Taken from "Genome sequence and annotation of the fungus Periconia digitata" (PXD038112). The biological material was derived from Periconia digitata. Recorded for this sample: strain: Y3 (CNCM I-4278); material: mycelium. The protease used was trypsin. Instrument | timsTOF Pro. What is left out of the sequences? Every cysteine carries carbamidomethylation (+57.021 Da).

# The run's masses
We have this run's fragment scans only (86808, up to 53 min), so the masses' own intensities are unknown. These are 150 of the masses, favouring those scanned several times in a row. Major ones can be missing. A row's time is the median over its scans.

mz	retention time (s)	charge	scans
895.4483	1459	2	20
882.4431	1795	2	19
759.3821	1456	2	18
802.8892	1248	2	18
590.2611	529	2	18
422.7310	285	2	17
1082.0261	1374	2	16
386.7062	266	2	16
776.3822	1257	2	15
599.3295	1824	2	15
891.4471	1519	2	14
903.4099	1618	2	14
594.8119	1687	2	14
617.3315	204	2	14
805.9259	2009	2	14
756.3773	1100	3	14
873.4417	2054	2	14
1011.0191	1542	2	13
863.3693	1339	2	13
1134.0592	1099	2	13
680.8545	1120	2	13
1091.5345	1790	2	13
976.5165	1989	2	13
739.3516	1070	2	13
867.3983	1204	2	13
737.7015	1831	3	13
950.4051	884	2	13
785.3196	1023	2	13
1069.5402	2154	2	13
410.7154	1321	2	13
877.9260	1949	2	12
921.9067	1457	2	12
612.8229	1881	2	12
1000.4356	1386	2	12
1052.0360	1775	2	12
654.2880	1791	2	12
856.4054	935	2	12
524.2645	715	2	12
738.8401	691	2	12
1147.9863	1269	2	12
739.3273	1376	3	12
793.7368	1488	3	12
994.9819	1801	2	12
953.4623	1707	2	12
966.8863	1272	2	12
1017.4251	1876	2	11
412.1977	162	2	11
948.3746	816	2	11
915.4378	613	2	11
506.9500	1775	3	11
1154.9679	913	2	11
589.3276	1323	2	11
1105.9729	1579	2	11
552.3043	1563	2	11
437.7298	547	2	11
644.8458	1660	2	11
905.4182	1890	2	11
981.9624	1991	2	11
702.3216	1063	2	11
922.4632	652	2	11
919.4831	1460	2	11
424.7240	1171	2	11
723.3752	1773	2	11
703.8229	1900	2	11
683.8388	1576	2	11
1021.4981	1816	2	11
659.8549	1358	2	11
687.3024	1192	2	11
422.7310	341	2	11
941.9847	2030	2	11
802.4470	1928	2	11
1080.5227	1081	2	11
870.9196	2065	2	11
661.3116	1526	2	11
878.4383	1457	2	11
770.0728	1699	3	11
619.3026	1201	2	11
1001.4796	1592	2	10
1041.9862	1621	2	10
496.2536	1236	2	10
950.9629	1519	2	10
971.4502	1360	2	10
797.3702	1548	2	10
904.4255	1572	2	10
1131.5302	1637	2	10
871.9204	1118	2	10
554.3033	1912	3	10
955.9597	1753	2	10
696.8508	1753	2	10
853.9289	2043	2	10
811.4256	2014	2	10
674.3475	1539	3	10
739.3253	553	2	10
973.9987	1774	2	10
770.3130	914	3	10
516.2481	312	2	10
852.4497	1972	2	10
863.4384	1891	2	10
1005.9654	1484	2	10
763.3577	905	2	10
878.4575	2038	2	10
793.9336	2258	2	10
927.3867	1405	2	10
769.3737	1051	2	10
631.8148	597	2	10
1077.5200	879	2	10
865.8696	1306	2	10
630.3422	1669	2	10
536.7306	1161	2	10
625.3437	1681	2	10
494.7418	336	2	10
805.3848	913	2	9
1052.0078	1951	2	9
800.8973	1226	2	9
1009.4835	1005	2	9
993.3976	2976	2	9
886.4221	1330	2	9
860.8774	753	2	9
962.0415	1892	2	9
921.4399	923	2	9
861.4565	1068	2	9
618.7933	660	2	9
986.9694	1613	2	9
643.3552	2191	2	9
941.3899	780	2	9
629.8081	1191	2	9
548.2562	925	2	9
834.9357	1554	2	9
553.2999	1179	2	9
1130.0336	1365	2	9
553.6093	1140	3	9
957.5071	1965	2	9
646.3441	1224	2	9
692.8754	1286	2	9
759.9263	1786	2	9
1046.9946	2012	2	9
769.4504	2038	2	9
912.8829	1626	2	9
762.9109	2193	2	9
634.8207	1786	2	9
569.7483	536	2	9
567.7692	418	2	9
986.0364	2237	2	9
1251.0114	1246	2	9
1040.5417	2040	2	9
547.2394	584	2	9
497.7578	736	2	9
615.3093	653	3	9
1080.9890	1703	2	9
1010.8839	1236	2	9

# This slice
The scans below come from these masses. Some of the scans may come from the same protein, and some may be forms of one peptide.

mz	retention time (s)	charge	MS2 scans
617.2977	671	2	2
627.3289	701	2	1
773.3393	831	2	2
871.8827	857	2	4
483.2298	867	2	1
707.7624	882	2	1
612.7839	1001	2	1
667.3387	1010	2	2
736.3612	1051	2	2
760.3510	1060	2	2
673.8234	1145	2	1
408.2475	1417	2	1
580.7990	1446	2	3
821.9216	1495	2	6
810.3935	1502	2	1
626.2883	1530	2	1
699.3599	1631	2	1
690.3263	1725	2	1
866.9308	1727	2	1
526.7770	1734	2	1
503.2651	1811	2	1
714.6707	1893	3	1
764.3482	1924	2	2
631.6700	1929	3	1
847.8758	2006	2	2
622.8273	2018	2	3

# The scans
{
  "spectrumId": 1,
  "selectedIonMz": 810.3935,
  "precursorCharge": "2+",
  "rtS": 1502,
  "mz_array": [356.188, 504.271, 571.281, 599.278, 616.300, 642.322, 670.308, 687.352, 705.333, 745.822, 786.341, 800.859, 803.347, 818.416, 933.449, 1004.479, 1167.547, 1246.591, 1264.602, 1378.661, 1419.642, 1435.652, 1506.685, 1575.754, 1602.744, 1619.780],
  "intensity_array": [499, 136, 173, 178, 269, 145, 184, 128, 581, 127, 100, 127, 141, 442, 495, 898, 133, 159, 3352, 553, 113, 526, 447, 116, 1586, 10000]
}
Marked peaks:
y4	504.27
y6 +SN	705.33
y7 +L	818.42
y8 +D	933.45
y9 +A	1004.48
y10 +Y	1167.55
y11 +P	1264.60
y12 +N	1378.66
y13 +G	1435.65
y14 +A	1506.69
b4	356.19
b6 +PY	616.30
b7 +A	687.35
y11-18	1246.59
b6-17	599.28
b7-17	670.31
parent	1619.78
Suggested sequence: IAGNPYADLSNEEVK (prob. 99%)

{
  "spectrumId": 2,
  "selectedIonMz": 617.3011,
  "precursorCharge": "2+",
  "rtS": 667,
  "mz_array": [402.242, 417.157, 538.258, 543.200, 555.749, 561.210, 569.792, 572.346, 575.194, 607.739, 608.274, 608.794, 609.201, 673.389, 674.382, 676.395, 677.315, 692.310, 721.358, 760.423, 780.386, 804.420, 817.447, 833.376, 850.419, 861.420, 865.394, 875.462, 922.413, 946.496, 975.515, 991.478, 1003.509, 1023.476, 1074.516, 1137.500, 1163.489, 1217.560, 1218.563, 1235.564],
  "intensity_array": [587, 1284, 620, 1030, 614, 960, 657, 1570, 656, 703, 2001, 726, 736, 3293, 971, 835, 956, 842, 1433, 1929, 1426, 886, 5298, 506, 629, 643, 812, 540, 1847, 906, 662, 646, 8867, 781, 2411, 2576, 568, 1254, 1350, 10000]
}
Marked peaks:
y4	402.24
y6 +AV	572.35
y7 +T	673.39
y8 +S	760.42
y9 +G	817.45
y10 +E	946.50
y11 +G	1003.51
b4	417.16
b6 +GS	561.21
b6-18	543.20
parent-17^2	608.79
Suggested sequence: TEGEGSTAVAVGR (prob. 99%)

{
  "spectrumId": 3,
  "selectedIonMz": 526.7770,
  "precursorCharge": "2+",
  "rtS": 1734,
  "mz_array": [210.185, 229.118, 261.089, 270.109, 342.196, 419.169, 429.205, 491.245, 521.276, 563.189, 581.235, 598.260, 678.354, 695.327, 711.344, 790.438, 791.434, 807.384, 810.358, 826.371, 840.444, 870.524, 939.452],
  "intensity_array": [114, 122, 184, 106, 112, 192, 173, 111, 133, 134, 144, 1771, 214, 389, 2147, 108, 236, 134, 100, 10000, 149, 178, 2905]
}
Marked peaks:
y4	598.26
y5 +I	711.34
y6 +D	826.37
y7 +L	939.45
b3 +ILD	342.20
y4-17	581.24
int(LD)	229.12
int(ME)	261.09
Suggested sequence: ILDIYMER (prob. 99%)

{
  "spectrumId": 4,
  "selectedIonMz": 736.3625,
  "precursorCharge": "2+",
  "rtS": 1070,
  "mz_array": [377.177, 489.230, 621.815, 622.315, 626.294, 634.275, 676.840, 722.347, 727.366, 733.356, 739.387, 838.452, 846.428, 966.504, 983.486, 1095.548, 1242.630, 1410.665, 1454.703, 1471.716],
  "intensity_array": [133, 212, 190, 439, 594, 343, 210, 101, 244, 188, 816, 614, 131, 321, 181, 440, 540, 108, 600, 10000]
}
Marked peaks:
y4	489.23
y5 +H	626.29
y6 +L	739.39
y7 +V	838.45
y8 +Q	966.50
y9 +E	1095.55
y10 +F	1242.63
y10^2	621.82
b3 +TQF	377.18
b5 +EQ	634.28
b6 +V	733.36
b7 +L	846.43
b8 +H	983.49
y6-17	722.35
y11-18^2	676.84
parent-18^2	727.37
parent	1471.72
Suggested sequence: TQFEQVLHANER (prob. 99%)

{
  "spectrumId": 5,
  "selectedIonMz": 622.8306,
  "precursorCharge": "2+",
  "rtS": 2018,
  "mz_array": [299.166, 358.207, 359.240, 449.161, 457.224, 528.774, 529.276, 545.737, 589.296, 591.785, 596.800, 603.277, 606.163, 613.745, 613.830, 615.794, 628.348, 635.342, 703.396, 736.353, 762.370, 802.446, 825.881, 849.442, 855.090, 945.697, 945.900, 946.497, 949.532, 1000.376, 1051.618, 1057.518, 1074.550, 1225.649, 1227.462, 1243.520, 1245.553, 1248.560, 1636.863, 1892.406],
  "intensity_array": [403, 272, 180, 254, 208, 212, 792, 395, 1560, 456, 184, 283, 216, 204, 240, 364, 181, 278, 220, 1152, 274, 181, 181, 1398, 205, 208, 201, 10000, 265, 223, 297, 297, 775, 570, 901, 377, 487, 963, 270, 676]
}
Marked peaks:
y3 +ALR	359.24
y5 +DD	589.30
y6 +F	736.35
y7 +L	849.44
y8 +P	946.50
y9 +Q	1074.55
b3 +GLQ	299.17
y9-17	1057.52
y9-18^2	528.77
y9-17^2	529.28
parent-18^2	613.83
int(FDDA)	449.16
Suggested sequence: GLQPLFDDALR (prob. 99%)

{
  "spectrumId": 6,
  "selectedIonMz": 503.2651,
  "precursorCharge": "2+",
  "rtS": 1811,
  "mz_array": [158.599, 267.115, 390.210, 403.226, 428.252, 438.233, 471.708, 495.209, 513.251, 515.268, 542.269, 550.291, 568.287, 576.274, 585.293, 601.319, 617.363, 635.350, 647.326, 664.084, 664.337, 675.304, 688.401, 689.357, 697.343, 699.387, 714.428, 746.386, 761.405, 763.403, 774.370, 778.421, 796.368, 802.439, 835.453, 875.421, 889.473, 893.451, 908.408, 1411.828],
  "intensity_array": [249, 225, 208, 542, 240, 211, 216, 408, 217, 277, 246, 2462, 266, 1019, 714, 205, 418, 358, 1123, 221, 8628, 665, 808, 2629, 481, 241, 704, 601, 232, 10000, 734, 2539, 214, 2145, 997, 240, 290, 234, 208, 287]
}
Marked peaks:
y3 +LDR	403.23
y4 +F	550.29
y5 +N	664.34
y6 +V	763.40
y5-17	647.33
y6-17	746.39
b4-18	438.23
b5-18	585.29
Suggested sequence: EIVNFLDR (prob. 90%)

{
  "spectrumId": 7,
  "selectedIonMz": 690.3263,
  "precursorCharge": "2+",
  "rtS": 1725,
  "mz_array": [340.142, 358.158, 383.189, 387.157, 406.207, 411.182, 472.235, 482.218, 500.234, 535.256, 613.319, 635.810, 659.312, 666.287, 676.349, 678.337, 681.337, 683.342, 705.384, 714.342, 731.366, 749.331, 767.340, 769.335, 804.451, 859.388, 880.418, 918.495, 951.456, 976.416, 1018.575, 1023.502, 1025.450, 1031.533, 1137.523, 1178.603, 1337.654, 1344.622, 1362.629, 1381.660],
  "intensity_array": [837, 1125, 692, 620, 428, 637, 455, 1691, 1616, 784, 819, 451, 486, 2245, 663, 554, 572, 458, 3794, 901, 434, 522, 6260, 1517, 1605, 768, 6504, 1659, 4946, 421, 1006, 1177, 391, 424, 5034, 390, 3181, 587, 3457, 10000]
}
Marked peaks:
y3 +MQK	406.21
y4 +E	535.26
y5 +M	666.29
y6 +T	767.34
y7 +L	880.42
y8 +A	951.46
y10 +DA	1137.52
b3 +EID	358.16
b5 +AA	500.23
b6 +L	613.32
y6-18	749.33
b3-18	340.14
b4-18	411.18
b5-18	482.22
a5	472.24
parent-18^2	681.34
Suggested sequence: EIDAALTMEMQK (prob. 99%)

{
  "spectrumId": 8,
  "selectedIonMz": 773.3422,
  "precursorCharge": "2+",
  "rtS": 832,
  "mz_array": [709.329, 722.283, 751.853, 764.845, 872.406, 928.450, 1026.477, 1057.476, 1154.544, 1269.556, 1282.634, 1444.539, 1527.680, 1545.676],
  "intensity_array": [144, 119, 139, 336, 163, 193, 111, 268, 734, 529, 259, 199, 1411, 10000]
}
Marked peaks:
y8	928.45
y9 +E	1057.48
y10 +P	1154.54
y11 +D	1269.56
parent-17^2	764.85
parent	1545.68
Suggested sequence: EFDPEGTTVHEER (prob. 90%)

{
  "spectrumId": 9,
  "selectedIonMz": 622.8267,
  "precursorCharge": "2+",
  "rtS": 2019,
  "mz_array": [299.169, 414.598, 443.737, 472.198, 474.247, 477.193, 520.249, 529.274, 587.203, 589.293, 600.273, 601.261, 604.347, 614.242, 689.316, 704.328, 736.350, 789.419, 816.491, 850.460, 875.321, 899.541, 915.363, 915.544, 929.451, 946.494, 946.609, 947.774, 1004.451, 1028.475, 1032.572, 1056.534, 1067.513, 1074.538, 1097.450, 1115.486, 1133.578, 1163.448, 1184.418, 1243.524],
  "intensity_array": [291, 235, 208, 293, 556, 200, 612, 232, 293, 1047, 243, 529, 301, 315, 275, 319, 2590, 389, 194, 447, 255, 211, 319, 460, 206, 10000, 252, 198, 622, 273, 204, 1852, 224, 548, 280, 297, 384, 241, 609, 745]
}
The same precursor as scan 5 and at about the same time. Recurring here: that scan's b3, y5, y6, y8 and y9.
Marked peaks:
y5	589.29
y6 +F	736.35
y8 +PL	946.49
y9 +Q	1074.54
b3 +GLQ	299.17
y8-17	929.45
y9-18	1056.53
y9-17^2	529.27
Suggested sequence: GLQPLFDDALR (prob. 90%)

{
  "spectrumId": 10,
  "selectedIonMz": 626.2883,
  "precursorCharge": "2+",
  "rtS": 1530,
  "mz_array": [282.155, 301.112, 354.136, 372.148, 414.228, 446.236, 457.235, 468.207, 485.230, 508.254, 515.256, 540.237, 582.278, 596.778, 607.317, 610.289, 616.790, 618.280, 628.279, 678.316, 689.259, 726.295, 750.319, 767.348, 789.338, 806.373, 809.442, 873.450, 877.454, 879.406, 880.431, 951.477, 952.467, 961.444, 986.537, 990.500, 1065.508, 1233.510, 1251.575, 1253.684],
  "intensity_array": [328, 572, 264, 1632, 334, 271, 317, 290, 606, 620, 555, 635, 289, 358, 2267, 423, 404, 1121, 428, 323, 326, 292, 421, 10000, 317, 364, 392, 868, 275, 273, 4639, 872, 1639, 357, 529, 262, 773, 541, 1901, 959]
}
Marked peaks:
y4	508.25
y5 +V	607.32
y6 +C	767.35
y7 +I	880.43
y8 +A	951.48
y9 +N	1065.51
b3 +ADN	301.11
b4 +A	372.15
b5 +I	485.23
y6-17	750.32
b4-18	354.14
b5-17	468.21
a5	457.24
parent	1251.58
Suggested sequence: ADNAICVFGER (prob. 99%)

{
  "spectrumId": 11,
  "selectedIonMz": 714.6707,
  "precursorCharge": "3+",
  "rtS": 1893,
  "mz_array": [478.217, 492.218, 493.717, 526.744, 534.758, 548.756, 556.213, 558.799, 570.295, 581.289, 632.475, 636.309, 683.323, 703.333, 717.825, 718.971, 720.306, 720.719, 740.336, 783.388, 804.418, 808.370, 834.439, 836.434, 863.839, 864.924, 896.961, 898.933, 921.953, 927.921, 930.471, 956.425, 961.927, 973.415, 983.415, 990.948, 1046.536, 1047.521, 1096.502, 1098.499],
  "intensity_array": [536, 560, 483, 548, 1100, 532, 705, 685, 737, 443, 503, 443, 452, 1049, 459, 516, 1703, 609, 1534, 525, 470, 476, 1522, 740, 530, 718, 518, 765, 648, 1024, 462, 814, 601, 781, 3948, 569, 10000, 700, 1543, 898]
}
Marked peaks:
y7	834.44
y9 +PD	1046.54
b5	556.21
b7 +AI	740.34
b9 +NE	983.42
b9^2	492.22
b10 +L	1096.50
b10^2	548.76
b13^2 +PDP	703.33
b17^2	927.92
y11-17^2	636.31
Suggested sequence: DMTHAAINELPDPNYATLR (prob. 90%)

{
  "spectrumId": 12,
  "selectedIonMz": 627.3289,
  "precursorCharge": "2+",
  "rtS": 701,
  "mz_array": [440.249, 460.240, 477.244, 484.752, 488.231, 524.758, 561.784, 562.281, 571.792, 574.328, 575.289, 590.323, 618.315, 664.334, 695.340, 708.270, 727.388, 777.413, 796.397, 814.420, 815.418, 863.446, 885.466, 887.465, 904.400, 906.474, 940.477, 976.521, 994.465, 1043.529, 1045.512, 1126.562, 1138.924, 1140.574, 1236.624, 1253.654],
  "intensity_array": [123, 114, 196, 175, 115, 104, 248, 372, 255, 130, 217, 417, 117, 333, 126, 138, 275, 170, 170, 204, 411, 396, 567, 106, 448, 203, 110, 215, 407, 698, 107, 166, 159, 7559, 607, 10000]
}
Marked peaks:
y4	477.24
y5 +I	590.32
y6 +H	727.39
y7 +S	814.42
y8 +A	885.47
y10 +GT	1043.53
y11 +P	1140.57
b5	440.25
b7 +SH	664.33
b8 +I	777.41
b10 +QA	976.52
y7-18	796.40
y9-18^2	484.75
y11-18^2	561.78
y11-17^2	562.28
b9-18	887.47
parent	1253.65
Suggested sequence: IPGTASHIQAMK (prob. 99%)

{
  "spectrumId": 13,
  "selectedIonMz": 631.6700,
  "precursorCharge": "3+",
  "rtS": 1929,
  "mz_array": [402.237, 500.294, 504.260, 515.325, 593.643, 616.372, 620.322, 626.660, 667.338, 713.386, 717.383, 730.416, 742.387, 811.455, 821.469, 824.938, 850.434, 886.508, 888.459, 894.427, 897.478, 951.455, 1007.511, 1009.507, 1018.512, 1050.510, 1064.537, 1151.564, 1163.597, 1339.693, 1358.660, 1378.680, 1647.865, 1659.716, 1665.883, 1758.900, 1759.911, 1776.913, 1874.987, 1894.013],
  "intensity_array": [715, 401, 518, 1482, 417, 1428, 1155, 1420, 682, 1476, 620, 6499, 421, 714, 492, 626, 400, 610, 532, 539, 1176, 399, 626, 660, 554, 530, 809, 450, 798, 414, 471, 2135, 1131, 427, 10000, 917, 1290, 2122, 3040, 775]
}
Marked peaks:
y3 +LNR	402.24
y4 +L	515.33
y5 +T	616.37
y6 +N	730.42
y8 +GV	886.51
y9^2 +I	500.29
y15	1665.88
y16^2 +Q	897.48
b8	894.43
b9 +I	1007.51
b9^2	504.26
b10 +G	1064.54
b11 +V	1163.60
b13 +NT	1378.68
y6-17	713.39
y13-18^2	717.38
y15-18	1647.87
y15-17^2	824.94
y16-17	1776.91
y16-18^2	888.46
Suggested sequence: VQDVLHSDIGVNTLLNR (prob. 99%)

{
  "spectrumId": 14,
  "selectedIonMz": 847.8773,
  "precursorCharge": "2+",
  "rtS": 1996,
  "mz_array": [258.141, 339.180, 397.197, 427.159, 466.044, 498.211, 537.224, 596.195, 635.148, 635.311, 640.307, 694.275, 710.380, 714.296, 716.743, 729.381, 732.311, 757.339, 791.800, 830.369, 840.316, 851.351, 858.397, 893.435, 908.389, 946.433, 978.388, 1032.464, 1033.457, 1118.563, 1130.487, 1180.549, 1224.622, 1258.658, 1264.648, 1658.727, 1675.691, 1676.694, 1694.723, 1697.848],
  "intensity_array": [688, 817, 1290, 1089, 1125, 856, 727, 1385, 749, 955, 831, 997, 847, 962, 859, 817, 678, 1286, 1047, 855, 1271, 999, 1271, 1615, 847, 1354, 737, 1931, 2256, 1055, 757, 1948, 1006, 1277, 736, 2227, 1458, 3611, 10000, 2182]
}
Marked peaks:
y6	757.34
y7 +T	858.40
y9 +SS	1032.46
b5-18	498.21
b7-18	732.31
Suggested sequence: EGLSEFSSTNDFFSK (prob. 60%)

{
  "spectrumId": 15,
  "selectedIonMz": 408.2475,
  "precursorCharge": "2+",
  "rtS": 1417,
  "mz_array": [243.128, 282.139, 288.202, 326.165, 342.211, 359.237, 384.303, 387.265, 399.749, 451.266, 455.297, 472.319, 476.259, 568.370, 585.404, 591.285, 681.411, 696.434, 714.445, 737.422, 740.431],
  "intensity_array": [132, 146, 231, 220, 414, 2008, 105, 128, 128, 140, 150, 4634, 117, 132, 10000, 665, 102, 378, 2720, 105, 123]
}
Marked peaks:
y2 +LR	288.20
y3 +A	359.24
y4 +L	472.32
y5 +I	585.40
y6 +E	714.45
y3-17	342.21
y4-17	455.30
y6-18	696.43
b3-18	326.17
Suggested sequence: TEILALR (prob. 95%) / TELLAIR (prob. 5%)

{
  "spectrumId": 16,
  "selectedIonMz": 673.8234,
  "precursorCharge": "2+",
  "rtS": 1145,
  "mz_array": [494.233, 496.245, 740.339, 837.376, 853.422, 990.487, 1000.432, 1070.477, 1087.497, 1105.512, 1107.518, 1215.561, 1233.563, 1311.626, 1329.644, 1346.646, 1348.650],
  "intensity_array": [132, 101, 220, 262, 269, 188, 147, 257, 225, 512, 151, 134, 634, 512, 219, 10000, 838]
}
Marked peaks:
y6	740.34
y7 +L	853.42
y8 +H	990.49
y9 +D	1105.51
y10 +Q	1233.56
b4	494.23
b7 +LDD	837.38
b8 +Y	1000.43
y9-18	1087.50
y10-18	1215.56
parent	1346.65
Suggested sequence: IQDHLDDYSLK (prob. 99%)

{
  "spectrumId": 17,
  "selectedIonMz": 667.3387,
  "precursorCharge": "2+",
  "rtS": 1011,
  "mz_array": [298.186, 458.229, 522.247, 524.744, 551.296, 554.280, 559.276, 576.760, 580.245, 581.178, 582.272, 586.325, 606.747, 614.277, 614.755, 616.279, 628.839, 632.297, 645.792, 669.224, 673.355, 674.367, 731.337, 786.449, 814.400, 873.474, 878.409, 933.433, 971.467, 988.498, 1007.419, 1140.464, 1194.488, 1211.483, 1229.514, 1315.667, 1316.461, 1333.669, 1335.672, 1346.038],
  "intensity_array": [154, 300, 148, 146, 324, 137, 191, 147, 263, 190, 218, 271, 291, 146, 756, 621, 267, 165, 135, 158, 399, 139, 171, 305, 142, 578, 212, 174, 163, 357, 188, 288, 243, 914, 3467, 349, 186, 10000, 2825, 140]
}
Marked peaks:
y4	458.23
y5 +K	586.33
y6 +S	673.36
y7 +I	786.45
y8 +S	873.47
y9 +D	988.50
y10^2 +L	551.30
y9-17	971.47
parent	1333.67
Suggested sequence: MTLDSISKPEGR (prob. 90%)

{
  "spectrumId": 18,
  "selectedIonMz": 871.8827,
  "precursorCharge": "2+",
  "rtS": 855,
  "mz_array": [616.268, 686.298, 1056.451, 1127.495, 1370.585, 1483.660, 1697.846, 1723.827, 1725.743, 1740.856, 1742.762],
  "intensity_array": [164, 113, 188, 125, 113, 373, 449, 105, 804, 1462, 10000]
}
Marked peaks: no ion series assigned
Suggested sequence: unidentified

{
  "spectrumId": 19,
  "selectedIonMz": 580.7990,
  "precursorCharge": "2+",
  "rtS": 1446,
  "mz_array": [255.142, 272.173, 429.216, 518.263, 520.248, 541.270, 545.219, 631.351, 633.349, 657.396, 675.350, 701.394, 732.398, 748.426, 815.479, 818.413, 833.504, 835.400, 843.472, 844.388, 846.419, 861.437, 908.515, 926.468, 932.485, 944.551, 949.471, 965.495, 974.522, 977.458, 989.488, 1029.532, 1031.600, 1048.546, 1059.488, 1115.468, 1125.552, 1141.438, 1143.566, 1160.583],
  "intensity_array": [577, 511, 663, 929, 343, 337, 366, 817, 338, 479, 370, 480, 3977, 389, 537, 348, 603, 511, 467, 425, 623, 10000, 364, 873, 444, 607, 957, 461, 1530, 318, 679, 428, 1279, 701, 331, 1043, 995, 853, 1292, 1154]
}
Marked peaks:
y4	518.26
y5 +L	631.35
y6 +T	732.40
y7 +E	861.44
y8 +L	974.52
b3 +WLE	429.22
a2	272.17
Suggested sequence: WLETLNTQR (prob. 99%)

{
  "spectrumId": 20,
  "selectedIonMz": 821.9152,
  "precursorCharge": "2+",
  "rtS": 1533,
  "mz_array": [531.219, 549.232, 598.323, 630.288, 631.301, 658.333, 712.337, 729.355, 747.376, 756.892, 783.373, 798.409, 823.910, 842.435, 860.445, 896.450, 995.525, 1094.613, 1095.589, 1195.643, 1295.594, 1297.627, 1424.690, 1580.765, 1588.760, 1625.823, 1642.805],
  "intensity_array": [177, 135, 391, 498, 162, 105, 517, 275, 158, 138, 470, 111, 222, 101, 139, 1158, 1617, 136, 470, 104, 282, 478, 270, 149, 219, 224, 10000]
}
Marked peaks:
y6	712.34
y7 +A	783.37
y8 +I	896.45
y9 +V	995.53
y11 +TV	1195.64
y11^2	598.32
b6	549.23
b8 +VV	747.38
b9 +I	860.45
b6-18	531.22
b7-18	630.29
b8-18	729.36
b9-18	842.44
Suggested sequence: MSGATTVVIADIDHGR (prob. 90%)

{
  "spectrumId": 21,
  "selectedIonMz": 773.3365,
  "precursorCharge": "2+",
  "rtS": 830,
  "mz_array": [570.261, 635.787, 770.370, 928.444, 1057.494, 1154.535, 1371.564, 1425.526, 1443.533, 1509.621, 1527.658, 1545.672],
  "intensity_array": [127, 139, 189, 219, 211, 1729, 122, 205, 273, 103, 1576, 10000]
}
The same precursor as scan 8 and at about the same time. Shared peaks include that scan's y8, y9 and y10.
Marked peaks:
y4	570.26
y6 +TV	770.37
y8 +GT	928.44
y9 +E	1057.49
y10 +P	1154.54
b12	1371.56
parent	1545.67
Suggested sequence: EFDPEGTTVHEER (prob. 99%)

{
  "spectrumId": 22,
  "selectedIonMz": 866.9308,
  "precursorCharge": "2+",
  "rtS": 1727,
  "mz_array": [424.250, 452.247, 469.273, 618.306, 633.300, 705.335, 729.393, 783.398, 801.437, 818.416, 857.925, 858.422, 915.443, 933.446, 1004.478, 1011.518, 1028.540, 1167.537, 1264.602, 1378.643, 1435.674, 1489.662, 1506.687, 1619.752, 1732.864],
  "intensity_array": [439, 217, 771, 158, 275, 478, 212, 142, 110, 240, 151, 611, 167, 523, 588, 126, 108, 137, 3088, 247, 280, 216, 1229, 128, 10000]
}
Against scan 1, this peptide measures about 113.07 Da heavier. Recurring here: that scan's y7, y8, y9, y10, y11, y12, y13 and y14. Shifted by that mass: scan 1's b4 to 469.27 (b5 here).
Marked peaks:
y5	618.31
y6 +S	705.34
y7 +L	818.42
y8 +D	933.45
y9 +A	1004.48
y10 +Y	1167.54
y11 +P	1264.60
y12 +N	1378.64
y13 +G	1435.67
y14 +A	1506.69
y15 +I	1619.75
b5	469.27
b7 +PY	729.39
b9 +AD	915.44
b10 +L	1028.54
y14-17	1489.66
b5-17	452.25
b8-17	783.40
b10-17	1011.52
parent-18^2	857.93
parent-17^2	858.42
parent	1732.86
Suggested sequence: LIAGNPYADLSNEEVK (prob. 99%)

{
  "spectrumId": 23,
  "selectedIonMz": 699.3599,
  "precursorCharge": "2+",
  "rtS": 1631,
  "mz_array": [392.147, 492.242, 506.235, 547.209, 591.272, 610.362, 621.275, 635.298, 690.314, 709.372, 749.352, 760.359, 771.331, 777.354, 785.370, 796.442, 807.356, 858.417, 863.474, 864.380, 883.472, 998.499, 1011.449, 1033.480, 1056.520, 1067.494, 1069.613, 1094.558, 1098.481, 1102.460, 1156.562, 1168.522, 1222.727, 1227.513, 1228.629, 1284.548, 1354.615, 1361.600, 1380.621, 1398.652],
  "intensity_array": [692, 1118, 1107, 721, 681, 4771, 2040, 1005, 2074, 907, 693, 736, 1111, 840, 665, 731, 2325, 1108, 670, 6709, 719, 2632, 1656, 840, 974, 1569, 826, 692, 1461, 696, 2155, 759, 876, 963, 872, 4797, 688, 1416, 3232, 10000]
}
Marked peaks:
y6	610.36
y7 +W	796.44
y8 +S	883.47
y9 +D	998.50
y11 +TG	1156.56
b7-17	771.33
Suggested sequence: LQTGDSWPGAPLR (prob. 90%)
Probably mixed in: IGESFGWETESR [z=2] - b6 591.27, y5 621.28, b7 777.35, y6 807.36, y7 864.38, y8 1011.45, y9 1098.48, y10 1227.51, y11 1284.55

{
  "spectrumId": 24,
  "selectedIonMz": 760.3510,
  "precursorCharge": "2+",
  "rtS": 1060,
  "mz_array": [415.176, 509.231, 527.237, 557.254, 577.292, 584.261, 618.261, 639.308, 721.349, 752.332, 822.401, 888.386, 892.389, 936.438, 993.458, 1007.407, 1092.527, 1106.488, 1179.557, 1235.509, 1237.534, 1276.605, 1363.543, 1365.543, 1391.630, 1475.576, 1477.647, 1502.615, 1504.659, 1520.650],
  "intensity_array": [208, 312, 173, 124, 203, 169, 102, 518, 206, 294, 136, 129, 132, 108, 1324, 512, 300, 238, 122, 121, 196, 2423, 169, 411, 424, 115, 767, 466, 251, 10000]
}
Marked peaks:
y5	577.29
y7 +SG	721.35
y8 +T	822.40
y9 +N	936.44
y10 +G	993.46
y11 +V	1092.53
y12 +S	1179.56
y13 +P	1276.61
y14 +D	1391.63
b6	527.24
b7 +G	584.26
b6-18	509.23
Suggested sequence: GADPSVGNTSGPADFK (prob. 99%)

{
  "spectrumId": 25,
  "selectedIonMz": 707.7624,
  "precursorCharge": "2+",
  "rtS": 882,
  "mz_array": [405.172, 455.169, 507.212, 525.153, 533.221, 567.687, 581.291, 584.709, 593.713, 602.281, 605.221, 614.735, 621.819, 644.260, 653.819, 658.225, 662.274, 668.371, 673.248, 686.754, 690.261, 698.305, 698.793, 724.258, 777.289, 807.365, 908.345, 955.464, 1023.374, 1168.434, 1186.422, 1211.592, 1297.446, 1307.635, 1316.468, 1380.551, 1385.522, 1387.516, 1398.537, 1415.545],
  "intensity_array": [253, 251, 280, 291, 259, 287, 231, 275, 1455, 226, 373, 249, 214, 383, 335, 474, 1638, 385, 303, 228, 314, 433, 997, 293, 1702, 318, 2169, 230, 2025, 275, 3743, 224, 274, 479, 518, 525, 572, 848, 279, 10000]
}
Marked peaks:
y3 +DDR	405.17
y4 +Q	533.22
y5 +E	662.27
y6 +D	777.29
y7 +M	908.35
y8 +D	1023.37
y9 +Y	1186.42
y9^2	593.71
b4	507.21
y5-18	644.26
y9-18	1168.43
y9-18^2	584.71
y10-18	1297.45
Suggested sequence: VEYDMDEQDDR (prob. 99%)

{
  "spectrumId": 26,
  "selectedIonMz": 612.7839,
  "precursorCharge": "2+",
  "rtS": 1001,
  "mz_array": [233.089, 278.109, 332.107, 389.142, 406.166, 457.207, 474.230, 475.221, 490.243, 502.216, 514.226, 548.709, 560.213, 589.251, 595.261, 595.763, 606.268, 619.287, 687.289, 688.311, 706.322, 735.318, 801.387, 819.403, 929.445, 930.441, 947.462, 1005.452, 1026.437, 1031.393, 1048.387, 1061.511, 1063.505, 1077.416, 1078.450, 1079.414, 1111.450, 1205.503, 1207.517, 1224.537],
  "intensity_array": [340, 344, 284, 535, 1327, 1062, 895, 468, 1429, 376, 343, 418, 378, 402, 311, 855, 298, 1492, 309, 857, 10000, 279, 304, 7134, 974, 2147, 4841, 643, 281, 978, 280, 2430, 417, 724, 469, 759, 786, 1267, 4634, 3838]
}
Marked peaks:
y4	490.24
y5 +E	619.29
y6 +S	706.32
y7 +L	819.40
y8 +Q	947.46
y8^2	474.23
y9 +N	1061.51
b2 +YN	278.11
b3 +Q	406.17
b6 +LSE	735.32
b9 +DLD	1078.45
y6-18	688.31
y7-18	801.39
y8-18	929.45
y8-17	930.44
b3-17	389.14
b4-17	502.22
b5-17	589.25
Suggested sequence: YNQLSEDLDK (prob. 99%)

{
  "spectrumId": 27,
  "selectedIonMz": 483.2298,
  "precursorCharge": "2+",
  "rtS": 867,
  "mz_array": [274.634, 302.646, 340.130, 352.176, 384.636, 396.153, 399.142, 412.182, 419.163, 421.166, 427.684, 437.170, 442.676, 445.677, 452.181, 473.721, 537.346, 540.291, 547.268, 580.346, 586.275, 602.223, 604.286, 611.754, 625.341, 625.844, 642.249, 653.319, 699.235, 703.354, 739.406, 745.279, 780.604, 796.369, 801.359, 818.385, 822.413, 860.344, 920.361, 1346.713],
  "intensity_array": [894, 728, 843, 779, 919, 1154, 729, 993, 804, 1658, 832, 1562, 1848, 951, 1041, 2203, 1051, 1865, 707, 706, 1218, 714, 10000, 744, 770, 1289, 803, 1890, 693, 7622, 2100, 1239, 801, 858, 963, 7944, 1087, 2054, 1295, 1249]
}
Marked peaks:
y5	547.27
y6 +G	604.29
y6^2	302.65
y7 +V	703.35
y7^2	352.18
y8 +D	818.39
y6-18	586.28
y8-17	801.36
Suggested sequence: FDVGPSTDK (prob. 85%)

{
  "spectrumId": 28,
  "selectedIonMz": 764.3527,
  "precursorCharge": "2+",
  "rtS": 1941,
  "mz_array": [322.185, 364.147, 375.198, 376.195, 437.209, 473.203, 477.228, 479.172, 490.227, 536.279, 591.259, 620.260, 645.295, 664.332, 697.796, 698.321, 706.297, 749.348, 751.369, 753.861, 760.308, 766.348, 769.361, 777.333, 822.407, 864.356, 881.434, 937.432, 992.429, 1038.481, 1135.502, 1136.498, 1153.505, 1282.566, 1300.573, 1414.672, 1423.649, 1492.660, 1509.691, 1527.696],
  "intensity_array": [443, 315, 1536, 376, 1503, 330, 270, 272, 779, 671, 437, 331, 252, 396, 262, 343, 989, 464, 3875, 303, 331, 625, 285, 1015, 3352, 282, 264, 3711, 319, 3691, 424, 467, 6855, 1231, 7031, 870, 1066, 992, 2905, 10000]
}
Marked peaks:
y2 +FR	322.19
y3 +D	437.21
y4 +V	536.28
y5 +Q	664.33
y6 +S	751.37
y7 +A	822.41
y8 +D	937.43
y9 +T	1038.48
y10 +D	1153.51
y11 +F	1300.57
b3 +NLF	375.20
b4 +D	490.23
b6 +TD	706.30
b7 +A	777.33
b9 +SQ	992.43
y10-18	1135.50
y11-18	1282.57
y12-18^2	698.32
b4-17	473.20
b7-17	760.31
parent	1527.70
int(FDT)	364.15
int(LFDT)	477.23
int(FDTD)	479.17
y10-18 M+1	1136.50
Suggested sequence: NLFDTDASQVDFR (prob. 99%)

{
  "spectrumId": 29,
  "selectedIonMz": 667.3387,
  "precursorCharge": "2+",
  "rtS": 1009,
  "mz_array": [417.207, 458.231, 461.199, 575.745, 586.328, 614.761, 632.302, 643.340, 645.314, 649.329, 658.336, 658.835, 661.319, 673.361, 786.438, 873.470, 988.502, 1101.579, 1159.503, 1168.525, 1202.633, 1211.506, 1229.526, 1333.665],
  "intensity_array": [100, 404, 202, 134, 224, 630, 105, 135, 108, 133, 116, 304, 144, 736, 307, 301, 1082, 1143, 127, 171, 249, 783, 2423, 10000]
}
The same precursor as scan 17 and at about the same time. Recurring here: scan 17's y4, y5, y6, y7, y8 and y9.
Marked peaks:
y4	458.23
y5 +K	586.33
y6 +S	673.36
y7 +I	786.44
y8 +S	873.47
y9 +D	988.50
y10 +L	1101.58
y11 +T	1202.63
b4	461.20
b6 +SI	661.32
parent-18^2	658.34
parent-17^2	658.84
parent	1333.67
Suggested sequence: MTLDSISKPEGR (prob. 99%)

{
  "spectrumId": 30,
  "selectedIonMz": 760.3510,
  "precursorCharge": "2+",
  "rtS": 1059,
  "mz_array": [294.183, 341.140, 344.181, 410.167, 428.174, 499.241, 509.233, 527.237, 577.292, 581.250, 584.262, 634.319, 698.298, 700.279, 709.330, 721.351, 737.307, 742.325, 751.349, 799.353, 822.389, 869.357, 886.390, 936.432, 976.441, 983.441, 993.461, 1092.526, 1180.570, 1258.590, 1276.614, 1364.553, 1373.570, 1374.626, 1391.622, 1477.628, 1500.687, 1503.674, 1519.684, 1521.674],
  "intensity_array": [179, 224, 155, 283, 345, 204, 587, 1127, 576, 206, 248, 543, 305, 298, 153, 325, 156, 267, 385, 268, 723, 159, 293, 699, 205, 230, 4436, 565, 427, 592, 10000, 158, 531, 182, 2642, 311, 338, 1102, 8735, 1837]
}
Same precursor as scan 24 and at about the same time. Shared peaks include scan 24's y5, y7, y8, y9, y10, y11, y13 and y14.
Marked peaks:
y2 +FK	294.18
y5 +PAD	577.29
y6 +G	634.32
y7 +S	721.35
y8 +T	822.39
y9 +N	936.43
y10 +G	993.46
y11 +V	1092.53
y13 +PS	1276.61
y14 +D	1391.62
b4	341.14
b5 +S	428.17
b6 +V	527.24
b7 +G	584.26
b8 +N	698.30
b9 +T	799.35
b10 +S	886.39
b15	1373.57
y10-17	976.44
y13-18	1258.59
y14-17	1374.63
b5-18	410.17
b6-18	509.23
b10-17	869.36
parent-18^2	751.35
parent	1519.68
Suggested sequence: GADPSVGNTSGPADFK (prob. 99%)

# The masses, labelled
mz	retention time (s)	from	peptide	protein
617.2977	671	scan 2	TEGEGSTAVAVGR	Bromodomain and PHD finger-containing protein (A0A9W4XLH5)
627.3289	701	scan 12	IPGTASHIQAMK	GTPase activating protein (A0A9W4UI94)
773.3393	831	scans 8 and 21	EFDPEGTTVHEER	Bromodomain and PHD finger-containing protein (A0A9W4XLH5)
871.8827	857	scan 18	not assigned	-
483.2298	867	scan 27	FDVGPSTDK	AAA+ ATPase domain-containing protein (A0A9W4XX74)
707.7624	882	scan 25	VEYDMDEQDDR	Bromodomain and PHD finger-containing protein (A0A9W4XLH5)
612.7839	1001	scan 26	YNQLSEDLDK	GTPase activating protein (A0A9W4UI94)
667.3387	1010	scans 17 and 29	MTLDSISKPEGR	GTPase activating protein (A0A9W4UI94)
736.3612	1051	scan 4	TQFEQVLHANER	GTPase activating protein (A0A9W4UI94)
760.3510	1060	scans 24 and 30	GADPSVGNTSGPADFK	AAA+ ATPase domain-containing protein (A0A9W4XX74)
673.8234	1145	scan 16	IQDHLDDYSLK	AAA+ ATPase domain-containing protein (A0A9W4XX74)
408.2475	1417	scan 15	TEILALR	AAA+ ATPase domain-containing protein (A0A9W4XX74)
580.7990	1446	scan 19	WLETLNTQR	Bromodomain and PHD finger-containing protein (A0A9W4XLH5)
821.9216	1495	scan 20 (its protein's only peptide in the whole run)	MSGATTVVIADIDHGR	Enoyl reductase (ER) domain-containing protein (A0A9W4UMF7) (rests on one peptide)
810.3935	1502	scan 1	IAGNPYADLSNEEVK	AAA+ ATPase domain-containing protein (A0A9W4XX74)
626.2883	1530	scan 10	ADNAICVFGER	Zn(2)-C6 fungal-type domain-containing protein (A0A9W4XVA5)
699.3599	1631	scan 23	LQTGDSWPGAPLR	Zn(2)-C6 fungal-type domain-containing protein (A0A9W4XVA5)
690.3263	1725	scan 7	EIDAALTMEMQK	GTPase activating protein (A0A9W4UI94)
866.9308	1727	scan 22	LIAGNPYADLSNEEVK	AAA+ ATPase domain-containing protein (A0A9W4XX74)
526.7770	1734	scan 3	ILDIYMER	AAA+ ATPase domain-containing protein (A0A9W4XX74)
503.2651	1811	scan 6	EIVNFLDR	AAA+ ATPase domain-containing protein (A0A9W4XX74)
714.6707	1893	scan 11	DMTHAAINELPDPNYATLR	GTPase activating protein (A0A9W4UI94)
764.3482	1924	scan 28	NLFDTDASQVDFR	GTPase activating protein (A0A9W4UI94)
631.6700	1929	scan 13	VQDVLHSDIGVNTLLNR	GTPase activating protein (A0A9W4UI94)
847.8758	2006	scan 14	EGLSEFSSTNDFFSK (uncertain)	AAA+ ATPase domain-containing protein (A0A9W4XX74), if the peptide is right
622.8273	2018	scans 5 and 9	GLQPLFDDALR	Bromodomain and PHD finger-containing protein (A0A9W4XLH5)

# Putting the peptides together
- Scans 1, 3, 6, 15, 16, 22, 24, 27 and 30: 8 peptides of AAA+ ATPase domain-containing protein (PDIGIT_LOCUS15269, A0A9W4XX74). These scans cover residues 80-95, 106-113, 163-178, 241-247, 349-356, 636-646 and 937-945 of its 1101 residues. Scan 14 may belong here too.
- Scans 2, 5, 8, 9, 19, 21 and 25: 5 peptides of Bromodomain and PHD finger-containing protein (PDIGIT_LOCUS9092, A0A9W4XLH5). These scans cover residues 308-340, 879-889 and 1044-1056 of its 1118 residues.
- Scans 4, 7, 11, 12, 13, 17, 26, 28 and 29: 8 peptides of GTPase activating protein (PDIGIT_LOCUS8905, A0A9W4UI94). These scans cover residues 73-89, 124-135, 141-152, 210-219, 289-300, 541-565 and 615-633 of its 697 residues.
- Scans 10 and 23: 2 peptides of Zn(2)-C6 fungal-type domain-containing protein (PDIGIT_LOCUS12205, A0A9W4XVA5). These scans cover residues 44-54 and 88-100 of its 304 residues.